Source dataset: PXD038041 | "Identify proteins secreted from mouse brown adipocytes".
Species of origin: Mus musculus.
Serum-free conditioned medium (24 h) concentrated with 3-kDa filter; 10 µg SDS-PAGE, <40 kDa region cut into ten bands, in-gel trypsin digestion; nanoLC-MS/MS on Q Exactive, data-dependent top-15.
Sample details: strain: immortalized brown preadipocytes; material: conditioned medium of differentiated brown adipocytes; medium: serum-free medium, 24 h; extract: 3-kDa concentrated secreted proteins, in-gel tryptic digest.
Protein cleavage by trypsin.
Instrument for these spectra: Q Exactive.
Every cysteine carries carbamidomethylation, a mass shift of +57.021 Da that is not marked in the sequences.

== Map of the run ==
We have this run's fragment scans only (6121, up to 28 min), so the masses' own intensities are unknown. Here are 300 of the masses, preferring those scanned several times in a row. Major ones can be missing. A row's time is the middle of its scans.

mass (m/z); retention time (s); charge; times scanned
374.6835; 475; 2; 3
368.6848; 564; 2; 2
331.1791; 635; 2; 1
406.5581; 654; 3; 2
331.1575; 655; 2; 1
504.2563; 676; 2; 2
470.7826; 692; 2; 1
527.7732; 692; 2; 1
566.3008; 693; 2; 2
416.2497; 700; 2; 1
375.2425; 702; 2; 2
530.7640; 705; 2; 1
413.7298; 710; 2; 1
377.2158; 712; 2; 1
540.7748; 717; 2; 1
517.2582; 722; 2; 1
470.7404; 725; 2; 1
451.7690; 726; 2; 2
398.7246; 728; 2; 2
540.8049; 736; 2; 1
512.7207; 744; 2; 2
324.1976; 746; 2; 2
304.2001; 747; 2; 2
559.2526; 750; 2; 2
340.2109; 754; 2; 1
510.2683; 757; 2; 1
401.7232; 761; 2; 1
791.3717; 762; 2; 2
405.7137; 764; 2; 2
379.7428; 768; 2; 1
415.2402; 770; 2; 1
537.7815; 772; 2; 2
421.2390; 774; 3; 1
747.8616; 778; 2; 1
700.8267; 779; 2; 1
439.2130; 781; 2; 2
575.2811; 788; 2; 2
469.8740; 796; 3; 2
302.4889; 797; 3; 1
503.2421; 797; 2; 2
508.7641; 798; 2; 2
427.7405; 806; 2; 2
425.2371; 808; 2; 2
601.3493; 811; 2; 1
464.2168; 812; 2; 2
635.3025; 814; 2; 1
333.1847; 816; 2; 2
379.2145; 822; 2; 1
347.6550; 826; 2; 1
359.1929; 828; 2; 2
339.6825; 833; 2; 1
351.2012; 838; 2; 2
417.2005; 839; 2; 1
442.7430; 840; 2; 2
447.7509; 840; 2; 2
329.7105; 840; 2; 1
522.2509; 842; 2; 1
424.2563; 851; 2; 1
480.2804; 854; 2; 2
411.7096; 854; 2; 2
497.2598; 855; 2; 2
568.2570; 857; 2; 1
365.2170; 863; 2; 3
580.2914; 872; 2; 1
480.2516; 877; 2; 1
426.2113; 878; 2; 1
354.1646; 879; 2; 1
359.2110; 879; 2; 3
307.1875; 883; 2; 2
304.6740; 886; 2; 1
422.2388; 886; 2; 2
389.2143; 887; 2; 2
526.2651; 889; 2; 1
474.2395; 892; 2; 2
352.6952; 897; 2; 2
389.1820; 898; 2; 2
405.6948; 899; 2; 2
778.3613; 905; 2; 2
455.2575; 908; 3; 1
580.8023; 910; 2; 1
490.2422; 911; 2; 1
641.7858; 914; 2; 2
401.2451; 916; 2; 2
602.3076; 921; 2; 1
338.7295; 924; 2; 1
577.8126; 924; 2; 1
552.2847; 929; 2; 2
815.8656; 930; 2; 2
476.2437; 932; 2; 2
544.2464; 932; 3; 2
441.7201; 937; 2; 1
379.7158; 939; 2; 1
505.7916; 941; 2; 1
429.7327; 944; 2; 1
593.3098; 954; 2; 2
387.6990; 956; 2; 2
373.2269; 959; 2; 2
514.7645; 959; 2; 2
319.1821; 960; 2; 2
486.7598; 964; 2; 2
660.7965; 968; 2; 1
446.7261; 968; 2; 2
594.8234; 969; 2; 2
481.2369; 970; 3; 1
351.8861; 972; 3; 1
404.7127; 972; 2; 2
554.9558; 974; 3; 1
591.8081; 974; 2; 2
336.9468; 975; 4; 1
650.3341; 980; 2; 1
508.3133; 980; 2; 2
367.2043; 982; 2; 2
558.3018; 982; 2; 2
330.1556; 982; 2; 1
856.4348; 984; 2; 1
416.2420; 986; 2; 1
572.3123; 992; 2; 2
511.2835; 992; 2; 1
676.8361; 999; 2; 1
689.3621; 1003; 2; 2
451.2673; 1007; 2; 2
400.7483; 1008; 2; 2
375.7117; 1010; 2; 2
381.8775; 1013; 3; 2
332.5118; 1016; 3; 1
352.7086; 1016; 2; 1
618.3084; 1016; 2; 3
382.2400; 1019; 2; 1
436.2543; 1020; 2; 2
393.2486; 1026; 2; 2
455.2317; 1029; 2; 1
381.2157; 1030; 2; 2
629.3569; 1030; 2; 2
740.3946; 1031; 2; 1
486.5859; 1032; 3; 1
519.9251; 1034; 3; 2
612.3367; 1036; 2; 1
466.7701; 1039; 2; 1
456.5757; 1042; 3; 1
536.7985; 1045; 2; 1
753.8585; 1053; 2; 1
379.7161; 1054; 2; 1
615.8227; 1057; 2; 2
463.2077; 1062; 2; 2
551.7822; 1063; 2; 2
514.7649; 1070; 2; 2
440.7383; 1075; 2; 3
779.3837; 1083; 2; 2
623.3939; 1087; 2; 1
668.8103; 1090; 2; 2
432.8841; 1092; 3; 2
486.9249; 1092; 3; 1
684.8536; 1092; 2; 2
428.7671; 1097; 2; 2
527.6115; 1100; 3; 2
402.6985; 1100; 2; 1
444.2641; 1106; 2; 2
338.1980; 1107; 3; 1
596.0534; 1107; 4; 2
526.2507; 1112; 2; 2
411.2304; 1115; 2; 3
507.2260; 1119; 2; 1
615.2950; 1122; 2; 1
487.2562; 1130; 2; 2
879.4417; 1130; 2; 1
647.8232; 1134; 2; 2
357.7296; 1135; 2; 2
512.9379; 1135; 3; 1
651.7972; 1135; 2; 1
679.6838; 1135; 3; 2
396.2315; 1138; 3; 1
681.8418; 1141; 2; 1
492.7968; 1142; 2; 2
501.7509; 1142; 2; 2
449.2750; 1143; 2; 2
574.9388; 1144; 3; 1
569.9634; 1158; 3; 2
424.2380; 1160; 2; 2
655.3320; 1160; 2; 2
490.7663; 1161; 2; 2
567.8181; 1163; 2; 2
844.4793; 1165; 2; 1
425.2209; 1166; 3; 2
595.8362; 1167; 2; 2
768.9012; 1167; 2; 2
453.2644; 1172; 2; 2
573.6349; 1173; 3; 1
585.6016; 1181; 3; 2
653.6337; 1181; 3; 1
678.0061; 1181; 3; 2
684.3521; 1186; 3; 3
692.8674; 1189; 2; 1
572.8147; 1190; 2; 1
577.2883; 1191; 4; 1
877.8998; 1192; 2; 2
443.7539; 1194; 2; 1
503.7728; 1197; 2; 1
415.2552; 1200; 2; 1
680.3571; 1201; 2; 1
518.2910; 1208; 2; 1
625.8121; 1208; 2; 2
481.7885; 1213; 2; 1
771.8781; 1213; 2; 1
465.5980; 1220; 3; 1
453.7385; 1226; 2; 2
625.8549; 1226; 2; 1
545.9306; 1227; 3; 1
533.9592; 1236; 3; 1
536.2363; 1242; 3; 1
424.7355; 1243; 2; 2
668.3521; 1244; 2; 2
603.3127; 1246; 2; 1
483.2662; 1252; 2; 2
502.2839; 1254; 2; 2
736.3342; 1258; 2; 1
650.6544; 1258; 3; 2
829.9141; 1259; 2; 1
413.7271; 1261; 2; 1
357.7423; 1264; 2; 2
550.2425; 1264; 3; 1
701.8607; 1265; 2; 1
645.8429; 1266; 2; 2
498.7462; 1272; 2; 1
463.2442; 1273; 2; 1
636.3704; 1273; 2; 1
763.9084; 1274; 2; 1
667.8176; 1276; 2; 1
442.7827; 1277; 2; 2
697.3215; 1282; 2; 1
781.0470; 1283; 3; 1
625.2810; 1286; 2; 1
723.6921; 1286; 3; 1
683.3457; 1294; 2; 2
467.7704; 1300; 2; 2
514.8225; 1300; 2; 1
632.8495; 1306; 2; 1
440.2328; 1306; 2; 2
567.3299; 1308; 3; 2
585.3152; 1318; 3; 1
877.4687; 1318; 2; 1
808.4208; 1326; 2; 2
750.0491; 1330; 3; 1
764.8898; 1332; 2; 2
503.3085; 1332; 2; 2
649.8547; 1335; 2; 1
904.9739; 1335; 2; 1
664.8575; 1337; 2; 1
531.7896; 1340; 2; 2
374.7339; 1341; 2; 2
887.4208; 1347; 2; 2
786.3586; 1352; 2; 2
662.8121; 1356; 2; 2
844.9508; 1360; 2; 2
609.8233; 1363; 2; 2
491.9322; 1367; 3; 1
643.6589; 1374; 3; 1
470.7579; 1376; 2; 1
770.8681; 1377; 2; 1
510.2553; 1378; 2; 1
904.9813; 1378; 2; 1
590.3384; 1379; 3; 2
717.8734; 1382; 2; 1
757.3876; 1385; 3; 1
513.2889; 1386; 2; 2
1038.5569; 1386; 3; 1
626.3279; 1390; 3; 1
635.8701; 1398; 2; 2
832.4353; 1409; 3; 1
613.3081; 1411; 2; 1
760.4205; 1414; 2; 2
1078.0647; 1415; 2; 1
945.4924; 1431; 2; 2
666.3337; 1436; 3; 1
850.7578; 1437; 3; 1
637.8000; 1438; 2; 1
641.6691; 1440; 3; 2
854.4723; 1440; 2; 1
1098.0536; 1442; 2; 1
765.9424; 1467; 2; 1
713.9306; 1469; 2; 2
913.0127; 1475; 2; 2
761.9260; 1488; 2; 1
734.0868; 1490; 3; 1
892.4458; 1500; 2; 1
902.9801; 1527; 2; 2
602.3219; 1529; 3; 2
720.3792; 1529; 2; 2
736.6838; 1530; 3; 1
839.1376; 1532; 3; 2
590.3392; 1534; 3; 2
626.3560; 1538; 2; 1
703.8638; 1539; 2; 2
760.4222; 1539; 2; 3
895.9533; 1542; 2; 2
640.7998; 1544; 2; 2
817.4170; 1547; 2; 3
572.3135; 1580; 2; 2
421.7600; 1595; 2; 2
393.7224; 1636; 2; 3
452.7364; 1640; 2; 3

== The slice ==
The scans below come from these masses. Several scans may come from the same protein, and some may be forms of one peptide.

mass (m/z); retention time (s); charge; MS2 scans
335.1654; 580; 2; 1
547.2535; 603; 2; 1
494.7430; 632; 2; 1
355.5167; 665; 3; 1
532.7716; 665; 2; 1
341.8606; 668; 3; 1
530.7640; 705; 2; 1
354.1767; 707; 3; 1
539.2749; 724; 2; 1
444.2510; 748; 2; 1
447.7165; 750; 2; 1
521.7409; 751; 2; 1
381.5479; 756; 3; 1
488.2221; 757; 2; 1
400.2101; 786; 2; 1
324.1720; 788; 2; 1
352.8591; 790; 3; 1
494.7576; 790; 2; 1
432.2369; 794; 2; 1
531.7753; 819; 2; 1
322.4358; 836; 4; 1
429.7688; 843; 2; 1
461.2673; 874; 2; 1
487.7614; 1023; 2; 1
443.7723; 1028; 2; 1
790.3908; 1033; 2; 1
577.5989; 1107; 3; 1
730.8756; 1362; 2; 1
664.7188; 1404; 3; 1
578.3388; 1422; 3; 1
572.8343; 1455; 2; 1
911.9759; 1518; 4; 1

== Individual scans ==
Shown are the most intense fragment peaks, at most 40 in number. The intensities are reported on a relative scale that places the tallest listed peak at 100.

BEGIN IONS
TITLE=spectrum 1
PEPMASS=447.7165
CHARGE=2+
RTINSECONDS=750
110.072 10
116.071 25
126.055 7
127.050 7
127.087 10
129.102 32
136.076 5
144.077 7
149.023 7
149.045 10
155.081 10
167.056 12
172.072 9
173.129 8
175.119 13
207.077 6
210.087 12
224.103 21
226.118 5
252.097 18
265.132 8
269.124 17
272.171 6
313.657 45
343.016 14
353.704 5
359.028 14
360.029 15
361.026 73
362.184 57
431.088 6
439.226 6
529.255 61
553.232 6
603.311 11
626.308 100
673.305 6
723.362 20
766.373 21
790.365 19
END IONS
Peak identities: 175.119 y1; 272.171 y2; 529.255 y4; 265.132 y4^2; 626.308 y5; 313.657 y5^2; 723.362 y6; 362.184 y6^2; 172.072 b2; 269.124 b3; 252.097 b3-NH3; 144.077 a2; 127.087 GP-CO internal; 155.081 GP internal
Likeliest peptide: NGPPPCPR (99%)

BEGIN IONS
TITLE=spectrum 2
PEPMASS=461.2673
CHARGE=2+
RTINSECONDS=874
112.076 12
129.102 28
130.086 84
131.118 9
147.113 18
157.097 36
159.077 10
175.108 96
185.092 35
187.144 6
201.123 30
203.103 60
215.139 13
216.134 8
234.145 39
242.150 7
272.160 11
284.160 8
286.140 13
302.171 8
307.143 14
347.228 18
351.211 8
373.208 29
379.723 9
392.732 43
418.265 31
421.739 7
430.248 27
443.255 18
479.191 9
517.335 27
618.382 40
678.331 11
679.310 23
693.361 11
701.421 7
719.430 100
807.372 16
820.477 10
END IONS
Peak identities: 147.113 y1; 234.145 y2; 347.228 y3; 418.265 y4; 517.335 y5; 618.382 y6; 719.430 y7; 820.477 y8; 203.103 b2; 129.102 y1-H2O; 130.086 y1-NH3; 216.134 y2-H2O; 201.123 y4-NH3^2; 701.421 y7-H2O; 351.211 y7-H2O^2; 185.092 b2-H2O; 286.140 b3-H2O; 175.108 a2; 272.160 TVA internal; 284.160 TTV-H2O internal; 302.171 TTV internal; 373.208 TTVA internal
Likeliest peptide: TTTTVAISK (99%)

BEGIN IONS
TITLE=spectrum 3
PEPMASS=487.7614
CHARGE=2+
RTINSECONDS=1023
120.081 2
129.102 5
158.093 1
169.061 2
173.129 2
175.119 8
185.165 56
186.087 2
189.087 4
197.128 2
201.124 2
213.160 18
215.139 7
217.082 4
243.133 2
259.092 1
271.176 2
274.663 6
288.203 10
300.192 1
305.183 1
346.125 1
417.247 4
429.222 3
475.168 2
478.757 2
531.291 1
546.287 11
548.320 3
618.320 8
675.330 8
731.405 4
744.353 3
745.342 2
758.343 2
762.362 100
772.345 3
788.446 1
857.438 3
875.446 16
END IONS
Peak identities: 175.119 y1; 288.203 y2; 417.247 y3; 546.287 y4; 675.330 y5; 762.362 y6; 875.446 y7; 213.160 b2; 300.192 b3; 158.093 y1-NH3; 271.176 y2-NH3; 744.353 y6-H2O; 745.342 y6-NH3; 857.438 y7-H2O; 429.222 y7-H2O^2; 185.165 a2; 478.757 p-H2O^2; 173.129 LS-CO internal; 189.087 SE-CO internal; 201.124 LS internal; 215.139 EI-CO internal; 217.082 SE internal; 243.133 EI internal; 259.092 EE internal; 346.125 SEE internal; 475.168 SEEE internal
Likeliest peptide: VLSEEEIR (99%)

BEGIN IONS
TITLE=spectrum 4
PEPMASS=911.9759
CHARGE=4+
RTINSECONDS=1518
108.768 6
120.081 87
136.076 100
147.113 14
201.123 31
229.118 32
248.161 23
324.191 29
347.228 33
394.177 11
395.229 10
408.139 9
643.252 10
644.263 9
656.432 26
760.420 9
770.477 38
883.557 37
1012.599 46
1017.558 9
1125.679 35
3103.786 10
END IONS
Peak identities: 147.113 y1; 248.161 y2; 347.228 y3; 656.432 y6; 770.477 y7; 883.557 y8; 1012.599 y9; 1125.679 y10; 229.118 b2; 760.420 b7; 1017.558 b10; 324.191 b3-H2O; 395.229 b4-H2O; 201.123 a2; 408.139 YED internal; 120.081 immonium F; 136.076 immonium Y
Likeliest peptide: EVLASFISGLFNFYEDLYFTYLEINPLVVTK (90%)

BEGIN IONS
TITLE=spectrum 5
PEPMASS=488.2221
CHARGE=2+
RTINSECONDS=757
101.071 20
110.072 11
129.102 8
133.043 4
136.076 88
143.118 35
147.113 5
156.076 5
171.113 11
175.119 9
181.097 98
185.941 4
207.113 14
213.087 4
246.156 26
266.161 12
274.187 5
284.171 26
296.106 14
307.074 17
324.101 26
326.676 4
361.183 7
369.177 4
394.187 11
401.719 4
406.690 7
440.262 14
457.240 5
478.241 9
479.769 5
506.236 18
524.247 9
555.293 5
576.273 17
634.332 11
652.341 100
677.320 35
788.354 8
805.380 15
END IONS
Peak identities: 147.113 y1; 284.171 y2; 440.262 y4; 555.293 y5; 652.341 y6; 326.676 y6^2; 406.690 y7^2; 324.101 b2; 129.102 y1-H2O; 266.161 y2-H2O; 634.332 y6-H2O; 296.106 a2; 213.087 PD internal; 369.177 PDGV internal; 506.236 PDGVH internal; 110.072 immonium H; 133.043 immonium C(cam); 136.076 immonium Y
Likeliest peptide: YCPDGVHK (99%)

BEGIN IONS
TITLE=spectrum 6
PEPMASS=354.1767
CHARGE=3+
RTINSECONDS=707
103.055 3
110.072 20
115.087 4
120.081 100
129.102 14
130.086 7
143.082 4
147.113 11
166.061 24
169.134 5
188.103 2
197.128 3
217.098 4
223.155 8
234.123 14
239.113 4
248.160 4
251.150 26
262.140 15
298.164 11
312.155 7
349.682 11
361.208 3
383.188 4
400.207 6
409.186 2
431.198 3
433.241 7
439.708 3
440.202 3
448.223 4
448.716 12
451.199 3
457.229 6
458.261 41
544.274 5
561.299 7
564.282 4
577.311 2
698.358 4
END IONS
Peak identities: 147.113 y1; 248.160 y2; 433.241 y4; 561.299 y5; 698.358 y6; 349.682 y6^2; 400.207 y7^2; 457.229 y8^2; 129.102 y1-H2O; 130.086 y1-NH3; 544.274 y5-NH3; 448.223 y8-H2O^2; 448.716 y8-NH3^2; 234.123 a2; 239.113 TH internal; 110.072 immonium H; 120.081 immonium F
Likeliest peptide: FNTHQGQTK (99%)

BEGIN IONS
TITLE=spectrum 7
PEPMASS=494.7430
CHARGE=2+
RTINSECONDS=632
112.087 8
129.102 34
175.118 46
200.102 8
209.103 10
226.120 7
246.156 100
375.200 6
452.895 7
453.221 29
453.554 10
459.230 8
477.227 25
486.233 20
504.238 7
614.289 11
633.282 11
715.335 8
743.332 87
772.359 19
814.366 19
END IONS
Peak identities: 175.118 y1; 246.156 y2; 375.200 y3; 504.238 y4; 633.282 y5; 459.230 y7^2; 200.102 b2; 614.289 b5; 743.332 b6; 814.366 b7; 772.359 y6-NH3; 715.335 a6; 486.233 p-NH3^2; 112.087 immonium R-NH3
Likeliest peptide: AQREEEAR (99%)

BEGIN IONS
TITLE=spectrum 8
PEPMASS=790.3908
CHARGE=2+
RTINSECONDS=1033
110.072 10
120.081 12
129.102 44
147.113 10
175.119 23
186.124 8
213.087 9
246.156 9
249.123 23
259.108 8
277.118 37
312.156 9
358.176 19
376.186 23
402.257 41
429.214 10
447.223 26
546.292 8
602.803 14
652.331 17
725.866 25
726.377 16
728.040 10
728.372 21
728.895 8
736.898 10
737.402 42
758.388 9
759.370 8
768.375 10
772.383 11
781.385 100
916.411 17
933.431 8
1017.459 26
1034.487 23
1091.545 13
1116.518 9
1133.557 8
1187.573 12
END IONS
Peak identities: 175.119 y1; 246.156 y2; 402.257 y3; 933.431 y8; 1034.487 y9; 1133.557 y10; 602.803 y11^2; 652.331 y12^2; 725.866 y13^2; 277.118 b2; 376.186 b3; 447.223 b4; 546.292 b5; 916.411 y8-NH3; 1017.459 y9-NH3; 1116.518 y10-NH3; 1187.573 y11-NH3; 259.108 b2-H2O; 358.176 b3-H2O; 429.214 b4-H2O; 249.123 a2; 781.385 p-H2O^2; 120.081 immonium F
Likeliest peptide: EFVAVTGTEEDRAR (99%)

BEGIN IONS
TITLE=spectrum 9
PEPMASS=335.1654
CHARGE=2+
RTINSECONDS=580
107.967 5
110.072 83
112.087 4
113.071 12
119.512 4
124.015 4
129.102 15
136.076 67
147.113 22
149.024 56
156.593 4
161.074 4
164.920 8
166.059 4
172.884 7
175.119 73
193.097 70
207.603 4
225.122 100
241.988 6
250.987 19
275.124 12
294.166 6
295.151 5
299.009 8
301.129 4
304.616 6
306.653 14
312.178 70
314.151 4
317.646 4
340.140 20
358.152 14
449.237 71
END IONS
Peak identities: nothing assigned
Likeliest peptide: unassigned

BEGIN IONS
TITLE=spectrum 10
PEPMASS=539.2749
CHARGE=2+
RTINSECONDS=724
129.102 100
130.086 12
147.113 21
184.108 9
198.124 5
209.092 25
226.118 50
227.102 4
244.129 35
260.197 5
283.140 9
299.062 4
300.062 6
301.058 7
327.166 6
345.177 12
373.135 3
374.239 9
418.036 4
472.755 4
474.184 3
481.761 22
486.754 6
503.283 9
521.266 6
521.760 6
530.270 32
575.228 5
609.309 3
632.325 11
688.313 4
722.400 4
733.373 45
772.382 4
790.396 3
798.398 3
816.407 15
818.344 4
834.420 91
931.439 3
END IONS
Peak identities: 147.113 y1; 260.197 y2; 374.239 y3; 503.283 y4; 632.325 y5; 733.373 y6; 834.420 y7; 481.761 y8^2; 244.129 b2; 345.177 b3; 931.439 b8; 129.102 y1-H2O; 130.086 y1-NH3; 816.407 y7-H2O; 472.755 y8-H2O^2; 226.118 b2-H2O; 227.102 b2-NH3; 327.166 b3-H2O; 530.270 p-H2O^2; 373.135 EEN internal; 474.184 TEEN internal
Likeliest peptide: DKTTEENIK (99%)

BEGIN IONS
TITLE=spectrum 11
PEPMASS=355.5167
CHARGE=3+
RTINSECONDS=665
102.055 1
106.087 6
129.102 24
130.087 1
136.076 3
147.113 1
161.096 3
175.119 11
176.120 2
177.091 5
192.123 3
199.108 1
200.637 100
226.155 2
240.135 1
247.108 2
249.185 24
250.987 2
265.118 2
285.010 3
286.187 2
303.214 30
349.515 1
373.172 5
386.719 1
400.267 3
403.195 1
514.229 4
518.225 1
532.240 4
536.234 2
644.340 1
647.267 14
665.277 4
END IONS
Peak identities: 175.119 y1; 303.214 y2; 400.267 y3; 200.637 y3^2; 644.340 y5; 386.719 y6^2; 665.277 b5; 286.187 y2-NH3; 192.123 y3-NH3^2; 403.195 b3-H2O; 532.240 b4-H2O; 647.267 b5-H2O; 102.055 a1; 265.118 a2; 349.515 p-H2O^3; 226.155 PK internal; 373.172 KED internal; 536.234 YKED internal; 136.076 immonium Y; 176.120 y1 13C
Likeliest peptide: EYKEDPKR (99%)

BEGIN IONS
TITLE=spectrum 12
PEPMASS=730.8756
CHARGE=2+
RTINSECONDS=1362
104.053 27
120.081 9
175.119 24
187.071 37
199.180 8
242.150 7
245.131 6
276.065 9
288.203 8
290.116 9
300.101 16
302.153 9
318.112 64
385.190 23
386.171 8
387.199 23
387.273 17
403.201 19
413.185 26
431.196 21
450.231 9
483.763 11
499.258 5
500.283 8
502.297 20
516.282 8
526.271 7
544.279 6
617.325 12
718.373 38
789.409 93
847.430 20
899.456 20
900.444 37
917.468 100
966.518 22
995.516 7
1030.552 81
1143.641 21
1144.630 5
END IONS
Peak identities: 175.119 y1; 288.203 y2; 387.273 y3; 502.297 y4; 617.325 y5; 718.373 y6; 789.409 y7; 917.468 y8; 1030.552 y9; 1143.641 y10; 187.071 b2; 318.112 b3; 431.196 b4; 544.279 b5; 899.456 y8-H2O; 900.444 y8-NH3; 450.231 y8-H2O^2; 300.101 b3-H2O; 413.185 b4-H2O; 526.271 b5-H2O; 290.116 a3; 403.201 a4; 516.282 a5; 242.150 LQ internal; 245.131 ML internal; 302.153 GML internal; 104.053 immonium M
Likeliest peptide: EGMLLQATDDVLR (99%)

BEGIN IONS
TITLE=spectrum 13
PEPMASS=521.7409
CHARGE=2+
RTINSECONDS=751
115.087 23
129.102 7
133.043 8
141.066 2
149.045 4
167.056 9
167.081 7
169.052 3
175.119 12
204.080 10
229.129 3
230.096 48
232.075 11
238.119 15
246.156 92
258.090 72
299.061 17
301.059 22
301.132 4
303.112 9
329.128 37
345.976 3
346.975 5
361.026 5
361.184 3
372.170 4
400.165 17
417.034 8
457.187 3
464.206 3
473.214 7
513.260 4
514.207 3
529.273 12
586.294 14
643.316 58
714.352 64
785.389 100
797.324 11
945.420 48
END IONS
Peak identities: 175.119 y1; 246.156 y2; 361.184 y3; 529.273 y5; 586.294 y6; 643.316 y7; 714.352 y8; 785.389 y9; 945.420 y10; 473.214 y10^2; 258.090 b2; 329.128 b3; 400.165 b4; 457.187 b5; 514.207 b6; 797.324 b9; 229.129 y2-NH3; 464.206 y10-H2O^2; 230.096 a2; 301.132 a3; 372.170 a4; 204.080 CA-CO internal; 232.075 CA internal; 303.112 CAA internal; 133.043 immonium C(cam)
Likeliest peptide: PCAAGGPADAR (99%)

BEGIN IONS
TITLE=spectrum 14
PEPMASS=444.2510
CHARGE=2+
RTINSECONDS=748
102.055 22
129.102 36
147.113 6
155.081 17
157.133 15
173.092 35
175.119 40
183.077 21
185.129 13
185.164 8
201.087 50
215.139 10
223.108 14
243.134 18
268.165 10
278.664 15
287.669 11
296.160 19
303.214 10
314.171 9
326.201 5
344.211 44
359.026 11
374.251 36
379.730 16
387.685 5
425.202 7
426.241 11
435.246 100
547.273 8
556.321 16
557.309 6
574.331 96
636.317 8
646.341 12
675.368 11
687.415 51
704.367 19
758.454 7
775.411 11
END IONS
Peak identities: 175.119 y1; 303.214 y2; 374.251 y3; 574.331 y5; 287.669 y5^2; 687.415 y6; 344.211 y6^2; 758.454 y7; 379.730 y7^2; 201.087 b2; 314.171 b3; 556.321 y5-H2O; 557.309 y5-NH3; 278.664 y5-H2O^2; 183.077 b2-H2O; 296.160 b3-H2O; 425.202 b4-H2O; 102.055 a1; 173.092 a2; 435.246 p-H2O^2; 157.133 AL-CO internal; 185.129 AL internal; 215.139 LE-CO internal; 243.134 LE internal
Likeliest peptide: EALEAAKR (99%)

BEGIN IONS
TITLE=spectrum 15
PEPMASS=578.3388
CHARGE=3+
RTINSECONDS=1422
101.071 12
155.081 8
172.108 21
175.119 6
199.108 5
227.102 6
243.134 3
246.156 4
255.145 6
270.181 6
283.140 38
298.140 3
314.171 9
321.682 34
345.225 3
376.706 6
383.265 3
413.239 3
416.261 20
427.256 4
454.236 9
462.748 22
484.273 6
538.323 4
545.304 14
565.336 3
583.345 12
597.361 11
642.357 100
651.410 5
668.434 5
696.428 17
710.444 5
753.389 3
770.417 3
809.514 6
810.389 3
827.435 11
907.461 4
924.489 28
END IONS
Peak identities: 175.119 y1; 246.156 y2; 345.225 y3; 416.261 y4; 545.304 y5; 642.357 y6; 321.682 y6^2; 770.417 y7; 827.435 y8; 924.489 y9; 462.748 y9^2; 270.181 b3; 383.265 b4; 583.345 b6; 696.428 b7; 809.514 b8; 753.389 y7-NH3; 376.706 y7-H2O^2; 907.461 y9-NH3; 454.236 y9-NH3^2; 565.336 b6-H2O; 668.434 a7; 155.081 PG internal; 199.108 PE-CO internal; 227.102 PE internal; 243.134 LE internal; 283.140 PGQ internal; 298.140 PEA internal; 314.171 LEA internal; 413.239 GLLE internal; 427.256 LLEA internal; 101.071 immonium Q
Likeliest peptide: VGLLEALLPGQPEAVAR (99%)

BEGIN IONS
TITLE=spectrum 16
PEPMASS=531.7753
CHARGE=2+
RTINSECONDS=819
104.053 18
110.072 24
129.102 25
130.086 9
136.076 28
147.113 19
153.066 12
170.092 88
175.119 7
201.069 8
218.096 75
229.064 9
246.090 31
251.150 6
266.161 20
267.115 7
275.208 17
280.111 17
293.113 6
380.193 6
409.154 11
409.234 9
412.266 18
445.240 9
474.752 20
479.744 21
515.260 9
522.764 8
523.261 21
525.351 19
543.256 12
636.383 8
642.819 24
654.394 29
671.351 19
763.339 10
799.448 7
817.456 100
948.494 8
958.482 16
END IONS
Peak identities: 147.113 y1; 275.208 y2; 412.266 y3; 525.351 y4; 654.394 y5; 817.456 y6; 409.234 y6^2; 948.494 y7; 474.752 y7^2; 246.090 b2; 409.154 b3; 129.102 y1-H2O; 130.086 y1-NH3; 636.383 y5-H2O; 799.448 y6-H2O; 229.064 b2-NH3; 218.096 a2; 522.764 p-H2O^2; 523.261 p-NH3^2; 251.150 LH internal; 266.161 HK internal; 293.113 YE internal; 380.193 ELH internal; 543.256 YELH internal; 104.053 immonium M; 110.072 immonium H; 136.076 immonium Y
Likeliest peptide: NMYELHKK (99%)

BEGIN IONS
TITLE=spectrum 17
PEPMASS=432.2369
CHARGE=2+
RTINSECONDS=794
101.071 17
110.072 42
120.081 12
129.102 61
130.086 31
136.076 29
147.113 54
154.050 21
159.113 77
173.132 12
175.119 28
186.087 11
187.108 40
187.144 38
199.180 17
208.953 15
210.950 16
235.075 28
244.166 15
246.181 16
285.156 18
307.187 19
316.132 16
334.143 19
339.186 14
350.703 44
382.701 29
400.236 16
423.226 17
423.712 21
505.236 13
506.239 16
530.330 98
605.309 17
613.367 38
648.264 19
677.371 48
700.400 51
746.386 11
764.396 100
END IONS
Peak identities: 147.113 y1; 246.181 y2; 530.330 y5; 339.186 y6^2; 764.396 y7; 382.701 y7^2; 187.108 b2; 334.143 b3; 129.102 y1-H2O; 130.086 y1-NH3; 613.367 y6-CH4SO; 307.187 y6-CH4SO^2; 700.400 y7-CH4SO; 746.386 y7-H2O; 350.703 y7-CH4SO^2; 316.132 b3-H2O; 159.113 a2; 400.236 p-CH4SO^2; 186.087 GQ internal; 235.075 SM[Oxidation] internal; 285.156 VGQ internal; 101.071 immonium Q
Likeliest peptide: VSM[Oxidation]VGQVK (99%)

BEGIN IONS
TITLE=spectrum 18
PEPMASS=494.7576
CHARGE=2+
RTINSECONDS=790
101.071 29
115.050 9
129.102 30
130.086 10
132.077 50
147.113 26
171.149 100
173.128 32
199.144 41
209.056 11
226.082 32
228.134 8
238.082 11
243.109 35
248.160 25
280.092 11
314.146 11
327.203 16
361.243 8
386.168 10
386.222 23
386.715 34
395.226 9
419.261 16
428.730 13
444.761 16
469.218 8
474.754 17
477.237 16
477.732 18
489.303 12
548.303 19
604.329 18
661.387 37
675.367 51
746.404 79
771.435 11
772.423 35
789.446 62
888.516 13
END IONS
Peak identities: 147.113 y1; 248.160 y2; 361.243 y3; 489.303 y4; 604.329 y5; 675.367 y6; 746.404 y7; 243.109 b2; 314.146 b3; 129.102 y1-H2O; 130.086 y1-NH3; 428.730 y8-H2O^2; 226.082 b2-NH3; 386.168 QAAD internal; 101.071 immonium Q
Likeliest peptide: NQAADQITK (99%)
Probable second peptide in the scan: VVQLEGSKK, charge 2, m/z 494.30; its peaks: 199.144 b2; 327.203 b3; 419.261 y4; 548.303 y5; 661.387 y6; 789.446 y7; 888.516 y8

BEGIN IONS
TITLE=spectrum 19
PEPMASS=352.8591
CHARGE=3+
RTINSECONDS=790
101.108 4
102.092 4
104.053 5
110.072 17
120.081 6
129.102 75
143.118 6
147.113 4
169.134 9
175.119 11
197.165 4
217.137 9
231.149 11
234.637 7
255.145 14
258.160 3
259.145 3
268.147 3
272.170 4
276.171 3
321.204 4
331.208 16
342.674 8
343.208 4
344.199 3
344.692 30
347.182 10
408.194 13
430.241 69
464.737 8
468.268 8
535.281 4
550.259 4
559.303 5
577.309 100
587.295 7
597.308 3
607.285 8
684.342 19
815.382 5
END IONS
Peak identities: 175.119 y1; 331.208 y3; 468.268 y4; 234.637 y4^2; 597.308 y5; 684.342 y6; 342.674 y6^2; 815.382 y7; 408.194 y7^2; 464.737 y8^2; 101.108 a1; 347.182 p-NH3^3; 104.053 immonium M; 110.072 immonium H
Likeliest peptide: KLMSEHGVR (99%)

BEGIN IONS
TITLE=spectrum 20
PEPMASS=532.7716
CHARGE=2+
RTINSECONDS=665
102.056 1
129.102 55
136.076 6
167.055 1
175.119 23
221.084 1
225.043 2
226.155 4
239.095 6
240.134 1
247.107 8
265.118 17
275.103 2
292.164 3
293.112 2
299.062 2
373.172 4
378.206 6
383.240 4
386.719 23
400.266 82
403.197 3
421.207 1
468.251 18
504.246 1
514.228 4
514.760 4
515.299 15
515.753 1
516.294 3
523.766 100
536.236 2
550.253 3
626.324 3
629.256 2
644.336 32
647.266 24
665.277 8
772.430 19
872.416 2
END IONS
The same neutral mass as scan 11, at another charge and at about the same time. The peaks in common include that scan's b5, y1, y3, y5 and y6^2.
Peak identities: 175.119 y1; 400.266 y3; 644.336 y5; 772.430 y6; 386.719 y6^2; 468.251 y7^2; 293.112 b2; 421.207 b3; 550.253 b4; 665.277 b5; 383.240 y3-NH3; 626.324 y5-H2O; 378.206 y6-NH3^2; 275.103 b2-H2O; 403.197 b3-H2O; 647.266 b5-H2O; 872.416 b7-H2O; 102.056 a1; 265.118 a2; 523.766 p-H2O^2; 226.155 PK internal; 292.164 YK internal; 373.172 KED internal; 536.236 YKED internal; 136.076 immonium Y
Likeliest peptide: EYKEDPKR (99%)

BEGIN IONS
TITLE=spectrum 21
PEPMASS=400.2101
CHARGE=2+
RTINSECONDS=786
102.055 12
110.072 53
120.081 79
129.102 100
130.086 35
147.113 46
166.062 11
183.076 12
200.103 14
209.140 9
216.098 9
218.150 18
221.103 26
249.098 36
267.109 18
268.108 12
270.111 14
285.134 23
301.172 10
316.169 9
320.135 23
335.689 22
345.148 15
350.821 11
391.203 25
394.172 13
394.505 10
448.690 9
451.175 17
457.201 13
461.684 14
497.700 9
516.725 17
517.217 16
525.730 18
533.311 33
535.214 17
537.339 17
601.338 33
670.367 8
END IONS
Peak identities: 147.113 y1; 218.150 y2; 533.311 y5; 670.367 y6; 335.689 y6^2; 267.109 b2; 129.102 y1-H2O; 130.086 y1-NH3; 249.098 b2-H2O; 320.135 b3-H2O; 451.175 b4-H2O; 102.055 a1; 391.203 p-H2O^2; 316.169 AML internal; 110.072 immonium H
Likeliest peptide: EHAMLAK (99%)

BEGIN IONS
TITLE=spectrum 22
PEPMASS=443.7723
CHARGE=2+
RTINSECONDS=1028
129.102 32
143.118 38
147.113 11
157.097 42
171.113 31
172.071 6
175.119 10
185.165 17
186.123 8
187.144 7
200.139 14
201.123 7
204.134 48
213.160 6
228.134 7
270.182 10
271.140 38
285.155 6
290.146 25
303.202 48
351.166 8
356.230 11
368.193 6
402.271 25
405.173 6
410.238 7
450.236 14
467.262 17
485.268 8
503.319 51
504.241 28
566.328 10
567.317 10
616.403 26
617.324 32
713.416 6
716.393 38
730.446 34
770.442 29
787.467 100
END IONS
Peak identities: 147.113 y1; 204.134 y2; 303.202 y3; 402.271 y4; 503.319 y5; 616.403 y6; 730.446 y7; 787.467 y8; 157.097 b2; 271.140 b3; 485.268 b5; 186.123 y2-H2O; 713.416 y7-NH3; 770.442 y8-NH3; 467.262 b5-H2O; 566.328 b6-H2O; 567.317 b6-NH3; 129.102 a2; 172.071 GN internal; 200.139 NL-CO internal; 201.123 TV internal; 228.134 NL internal; 285.155 GNL internal
Likeliest peptide: VGNLTVVGK (99%)

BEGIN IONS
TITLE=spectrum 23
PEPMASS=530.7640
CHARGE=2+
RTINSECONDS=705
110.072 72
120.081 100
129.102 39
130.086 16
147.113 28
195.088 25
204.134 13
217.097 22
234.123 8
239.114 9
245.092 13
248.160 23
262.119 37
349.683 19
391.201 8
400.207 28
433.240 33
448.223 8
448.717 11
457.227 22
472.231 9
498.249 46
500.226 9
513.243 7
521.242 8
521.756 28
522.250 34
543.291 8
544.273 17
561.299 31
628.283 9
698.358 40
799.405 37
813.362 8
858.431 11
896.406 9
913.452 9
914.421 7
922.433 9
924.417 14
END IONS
Same neutral mass as scan 6, in a different charge state and at about the same time. Recurring here: that scan's y1, y2, y4, y5, y6, y6^2, y7^2 and y8^2.
Peak identities: 147.113 y1; 248.160 y2; 433.240 y4; 561.299 y5; 698.358 y6; 349.683 y6^2; 799.405 y7; 400.207 y7^2; 913.452 y8; 457.227 y8^2; 262.119 b2; 500.226 b4; 628.283 b5; 813.362 b7; 129.102 y1-H2O; 130.086 y1-NH3; 543.291 y5-H2O; 544.273 y5-NH3; 391.201 y7-H2O^2; 448.223 y8-H2O^2; 448.717 y8-NH3^2; 245.092 b2-NH3; 896.406 b8-H2O; 234.123 a2; 472.231 a4; 521.756 p-H2O^2; 522.250 p-NH3^2; 239.114 TH internal; 110.072 immonium H; 120.081 immonium F
Likeliest peptide: FNTHQGQTK (99%)

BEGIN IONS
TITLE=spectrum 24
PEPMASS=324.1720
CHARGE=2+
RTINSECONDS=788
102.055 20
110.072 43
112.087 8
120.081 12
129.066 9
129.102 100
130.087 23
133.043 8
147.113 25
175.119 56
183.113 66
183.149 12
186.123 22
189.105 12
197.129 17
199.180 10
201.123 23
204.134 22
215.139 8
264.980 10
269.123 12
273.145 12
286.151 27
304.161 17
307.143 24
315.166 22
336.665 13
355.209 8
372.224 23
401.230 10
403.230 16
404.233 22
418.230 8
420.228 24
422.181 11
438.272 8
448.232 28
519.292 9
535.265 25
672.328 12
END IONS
Peak identities: nothing assigned
Likeliest peptide: not identified

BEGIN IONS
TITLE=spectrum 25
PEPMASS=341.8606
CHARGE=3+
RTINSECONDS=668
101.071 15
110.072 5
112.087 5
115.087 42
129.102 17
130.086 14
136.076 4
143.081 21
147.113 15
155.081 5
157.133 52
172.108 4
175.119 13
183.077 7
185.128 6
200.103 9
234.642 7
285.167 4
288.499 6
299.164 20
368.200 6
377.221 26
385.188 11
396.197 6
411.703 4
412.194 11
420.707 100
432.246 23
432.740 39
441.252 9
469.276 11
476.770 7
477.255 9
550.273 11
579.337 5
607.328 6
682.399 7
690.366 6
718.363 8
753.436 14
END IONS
Peak identities: 147.113 y1; 469.276 y5; 682.399 y7; 753.436 y8; 377.221 y8^2; 441.252 y9^2; 476.770 y10^2; 143.081 b2; 129.102 y1-H2O; 130.086 y1-NH3; 432.740 y9-NH3^2; 115.087 a2; 285.167 AGR internal; 101.071 immonium Q; 112.087 immonium R-NH3
Likeliest peptide: AAQAGRPGPAK (99%)

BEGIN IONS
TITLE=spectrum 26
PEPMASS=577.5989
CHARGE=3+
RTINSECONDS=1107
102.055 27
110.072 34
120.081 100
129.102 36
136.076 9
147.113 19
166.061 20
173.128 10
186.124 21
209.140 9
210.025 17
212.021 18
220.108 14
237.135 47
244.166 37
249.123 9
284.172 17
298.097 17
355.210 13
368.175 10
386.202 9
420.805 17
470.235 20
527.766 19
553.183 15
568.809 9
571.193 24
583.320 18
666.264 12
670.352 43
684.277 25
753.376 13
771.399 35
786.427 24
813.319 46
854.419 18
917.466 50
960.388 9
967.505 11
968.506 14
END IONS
Peak identities: 147.113 y1; 284.172 y2; 355.210 y3; 470.235 y4; 583.320 y5; 670.352 y6; 771.399 y7; 386.202 y7^2; 298.097 b2; 571.193 b5; 684.277 b6; 813.319 b7; 960.388 b8; 129.102 y1-H2O; 553.183 b5-H2O; 666.264 b6-H2O; 249.123 FT internal; 102.055 immonium E; 110.072 immonium H; 120.081 immonium F
Likeliest peptide: CHDGTLEFTSIDAHK (99%)

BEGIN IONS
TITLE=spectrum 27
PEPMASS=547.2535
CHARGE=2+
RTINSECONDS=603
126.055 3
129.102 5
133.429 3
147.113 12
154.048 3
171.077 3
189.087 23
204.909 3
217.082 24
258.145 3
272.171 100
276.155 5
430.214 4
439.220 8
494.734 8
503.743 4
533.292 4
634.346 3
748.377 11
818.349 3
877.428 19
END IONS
Peak identities: 147.113 y1; 276.155 y2; 533.292 y4; 634.346 y5; 748.377 y6; 877.428 y7; 439.220 y7^2; 503.743 y8^2; 217.082 b2; 818.349 b7; 129.102 y1-H2O; 258.145 y2-H2O; 430.214 y7-H2O^2; 494.734 y8-H2O^2; 189.087 a2
Likeliest peptide: SEENTKEEK (99%)

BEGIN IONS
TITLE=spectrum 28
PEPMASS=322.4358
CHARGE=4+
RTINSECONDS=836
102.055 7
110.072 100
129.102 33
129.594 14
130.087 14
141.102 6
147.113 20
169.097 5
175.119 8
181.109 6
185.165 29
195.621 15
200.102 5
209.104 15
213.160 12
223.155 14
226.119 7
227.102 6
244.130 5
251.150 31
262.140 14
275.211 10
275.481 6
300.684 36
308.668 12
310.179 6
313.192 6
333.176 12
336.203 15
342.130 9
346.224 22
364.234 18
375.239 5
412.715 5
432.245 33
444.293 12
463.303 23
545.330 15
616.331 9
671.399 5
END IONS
Peak identities: 147.113 y1; 275.211 y2; 195.621 y3^2; 616.331 y5; 308.668 y5^2; 412.715 y7^2; 275.481 y7^3; 251.150 b2; 364.234 b3; 463.303 b4; 300.684 b5^2; 671.399 b6; 336.203 b6^2; 129.102 y1-H2O; 130.087 y1-NH3; 129.594 y2-NH3^2; 346.224 b3-H2O; 223.155 a2; 141.102 AP-CO internal; 169.097 AP internal; 181.109 HA-CO internal; 185.165 LV-CO internal; 209.104 HA internal; 213.160 LV internal; 227.102 PE internal; 244.130 DK internal; 342.130 PED internal; 102.055 immonium E; 110.072 immonium H
Likeliest peptide: HLLVHAPEDKK (99%)

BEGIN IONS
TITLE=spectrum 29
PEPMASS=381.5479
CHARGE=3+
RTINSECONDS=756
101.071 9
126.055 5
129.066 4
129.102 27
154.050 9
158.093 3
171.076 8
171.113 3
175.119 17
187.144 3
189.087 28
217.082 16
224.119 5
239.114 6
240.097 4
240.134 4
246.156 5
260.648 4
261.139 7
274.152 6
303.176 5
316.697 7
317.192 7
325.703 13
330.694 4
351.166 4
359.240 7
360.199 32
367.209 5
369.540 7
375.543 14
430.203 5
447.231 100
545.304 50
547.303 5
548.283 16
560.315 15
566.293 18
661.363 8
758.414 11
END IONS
Peak identities: 175.119 y1; 303.176 y2; 360.199 y3; 447.231 y4; 224.119 y4^2; 560.315 y5; 661.363 y6; 758.414 y7; 158.093 y1-NH3; 430.203 y4-NH3; 239.114 b2-H2O; 240.097 b2-NH3; 367.209 b3-H2O; 566.293 b5-NH3; 101.071 a1; 375.543 p-H2O^3
Likeliest peptide: QQKPTLSGQR (99%)

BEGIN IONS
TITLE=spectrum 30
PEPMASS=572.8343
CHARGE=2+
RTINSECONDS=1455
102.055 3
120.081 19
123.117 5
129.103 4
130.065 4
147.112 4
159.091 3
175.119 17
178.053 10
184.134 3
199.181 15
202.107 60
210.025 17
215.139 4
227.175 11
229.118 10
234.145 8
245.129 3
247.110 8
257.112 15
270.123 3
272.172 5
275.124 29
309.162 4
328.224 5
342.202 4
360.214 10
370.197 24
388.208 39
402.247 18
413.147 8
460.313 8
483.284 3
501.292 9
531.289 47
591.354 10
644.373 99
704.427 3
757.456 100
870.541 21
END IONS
Peak identities: nothing assigned
Likeliest peptide: unassigned

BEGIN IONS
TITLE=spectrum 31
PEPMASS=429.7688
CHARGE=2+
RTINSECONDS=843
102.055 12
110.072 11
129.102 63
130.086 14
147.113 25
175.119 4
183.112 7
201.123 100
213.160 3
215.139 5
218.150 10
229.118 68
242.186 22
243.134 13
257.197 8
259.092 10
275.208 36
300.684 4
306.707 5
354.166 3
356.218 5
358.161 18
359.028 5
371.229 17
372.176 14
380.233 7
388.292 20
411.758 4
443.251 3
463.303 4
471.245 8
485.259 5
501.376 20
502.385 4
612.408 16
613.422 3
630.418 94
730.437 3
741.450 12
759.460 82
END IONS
Peak identities: 147.113 y1; 275.208 y2; 388.292 y3; 501.376 y4; 630.418 y5; 759.460 y6; 380.233 y6^2; 229.118 b2; 358.161 b3; 471.245 b4; 129.102 y1-H2O; 130.086 y1-NH3; 257.197 y2-H2O; 612.408 y5-H2O; 306.707 y5-H2O^2; 741.450 y6-H2O; 371.229 y6-H2O^2; 201.123 a2; 443.251 a4; 215.139 EI-CO internal; 242.186 IK internal; 243.134 EI internal; 259.092 EE internal; 354.166 EEI-H2O internal; 356.218 EII internal; 372.176 EEI internal; 485.259 EEII internal; 102.055 immonium E
Likeliest peptide: VEEIIKK (99%)

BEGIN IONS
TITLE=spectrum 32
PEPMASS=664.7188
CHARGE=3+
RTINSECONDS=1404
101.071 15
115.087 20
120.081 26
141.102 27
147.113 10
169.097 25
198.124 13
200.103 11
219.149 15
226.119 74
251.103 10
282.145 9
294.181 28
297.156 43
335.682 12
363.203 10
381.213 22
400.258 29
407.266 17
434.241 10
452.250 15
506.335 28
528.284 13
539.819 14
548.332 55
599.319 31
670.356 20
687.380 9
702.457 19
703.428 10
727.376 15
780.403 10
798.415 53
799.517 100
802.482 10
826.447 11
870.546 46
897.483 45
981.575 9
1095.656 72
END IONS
Peak identities: 147.113 y1; 294.181 y2; 506.335 y4; 702.457 y6; 400.258 y7^2; 870.546 y8; 1095.656 y10; 548.332 y10^2; 169.097 b2; 452.250 b5; 599.319 b6; 670.356 b7; 798.415 b8; 897.483 b9; 981.575 y9-NH3; 539.819 y10-NH3^2; 434.241 b5-H2O; 780.403 b8-H2O; 141.102 a2; 198.124 PQ-CO internal; 200.103 AQ internal; 226.119 PQ internal; 282.145 PPS internal; 297.156 PQA internal; 381.213 PPSV internal; 407.266 PPVL internal; 528.284 PPSVF internal; 101.071 immonium Q; 120.081 immonium F
Likeliest peptide: APPSVFAQVPQAPPVLVFK (98%)

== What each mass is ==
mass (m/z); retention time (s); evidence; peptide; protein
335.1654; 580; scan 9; not assigned; -
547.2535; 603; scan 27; SEENTKEEK; St13
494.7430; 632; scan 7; AQREEEAR; St13
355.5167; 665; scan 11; EYKEDPKR; Vrk1
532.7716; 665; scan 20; EYKEDPKR; Vrk1
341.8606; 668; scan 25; AAQAGRPGPAK; Vrk1
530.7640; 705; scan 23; FNTHQGQTK; Mvd
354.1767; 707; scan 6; FNTHQGQTK; Mvd
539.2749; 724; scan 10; DKTTEENIK; St13
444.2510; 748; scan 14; EALEAAKR; Suclg2
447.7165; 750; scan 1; NGPPPCPR; Hcfc1
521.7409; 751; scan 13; PCAAGGPADAR; Ptx3
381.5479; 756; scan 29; QQKPTLSGQR; Bzw1
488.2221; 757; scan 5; YCPDGVHK; Vrk1
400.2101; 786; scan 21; EHAMLAK; Gspt1 (or a close relative)
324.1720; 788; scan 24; not assigned; -
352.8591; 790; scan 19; KLMSEHGVR; Suclg2
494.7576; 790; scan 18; NQAADQITK; Suclg2
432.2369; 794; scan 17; VSM[Oxidation]VGQVK; Ppme1
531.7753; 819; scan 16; NMYELHKK; Eif3f
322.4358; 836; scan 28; HLLVHAPEDKK; Acly
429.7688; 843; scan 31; VEEIIKK; Ppm1a (or a close relative)
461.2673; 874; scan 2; TTTTVAISK; Mvd
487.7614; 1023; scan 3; VLSEEEIR; Ptx3
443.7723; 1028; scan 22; VGNLTVVGK; Got1
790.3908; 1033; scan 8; EFVAVTGTEEDRAR; Nsfl1c
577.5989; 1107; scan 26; CHDGTLEFTSIDAHK; Vrk1
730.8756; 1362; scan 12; EGMLLQATDDVLR; Ptx3
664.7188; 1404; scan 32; APPSVFAQVPQAPPVLVFK; Got1
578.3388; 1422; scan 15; VGLLEALLPGQPEAVAR; Gss
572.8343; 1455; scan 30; not assigned; -
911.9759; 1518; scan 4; EVLASFISGLFNFYEDLYFTYLEINPLVVTK; Acly

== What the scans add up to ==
- Scans 2, 6 and 23: 2 peptides of Diphosphomevalonate decarboxylase (Mvd, Q99JF5). These scans cover residues 51-59 and 292-300 of its 401 residues.
- Scans 3, 12 and 13: 3 peptides of Pentraxin-related protein PTX3 (Ptx3, P48759). These scans cover residues 70-82, 102-112 and 342-349 of its 381 residues.
- Scans 4 and 28: 2 peptides of ATP-citrate synthase (Acly, Q91V92). These scans cover residues 168-209 of its 1091 residues.
- Scans 5, 11, 20, 25 and 26: 4 peptides of Serine/threonine-protein kinase VRK1 (Vrk1, Q80X41). These scans cover residues 6-16 and 204-234 of its 440 residues.
- Scans 7, 10 and 27: 3 peptides of Hsc70-interacting protein (St13, Q99L47). These scans cover residues 51-59, 61-69 and 263-270 of its 371 residues.
- Scans 14, 18 and 19: 3 peptides of Succinate--CoA ligase [GDP-forming] subunit beta, mitochondrial (Suclg2, Q9Z2I8). These scans cover residues 48-56, 68-75 and 220-228 of its 433 residues.
- Scans 22 and 32: 2 peptides of Aspartate aminotransferase, cytoplasmic (Got1, P05201). These scans cover residues 2-20 and 268-276 of its 413 residues.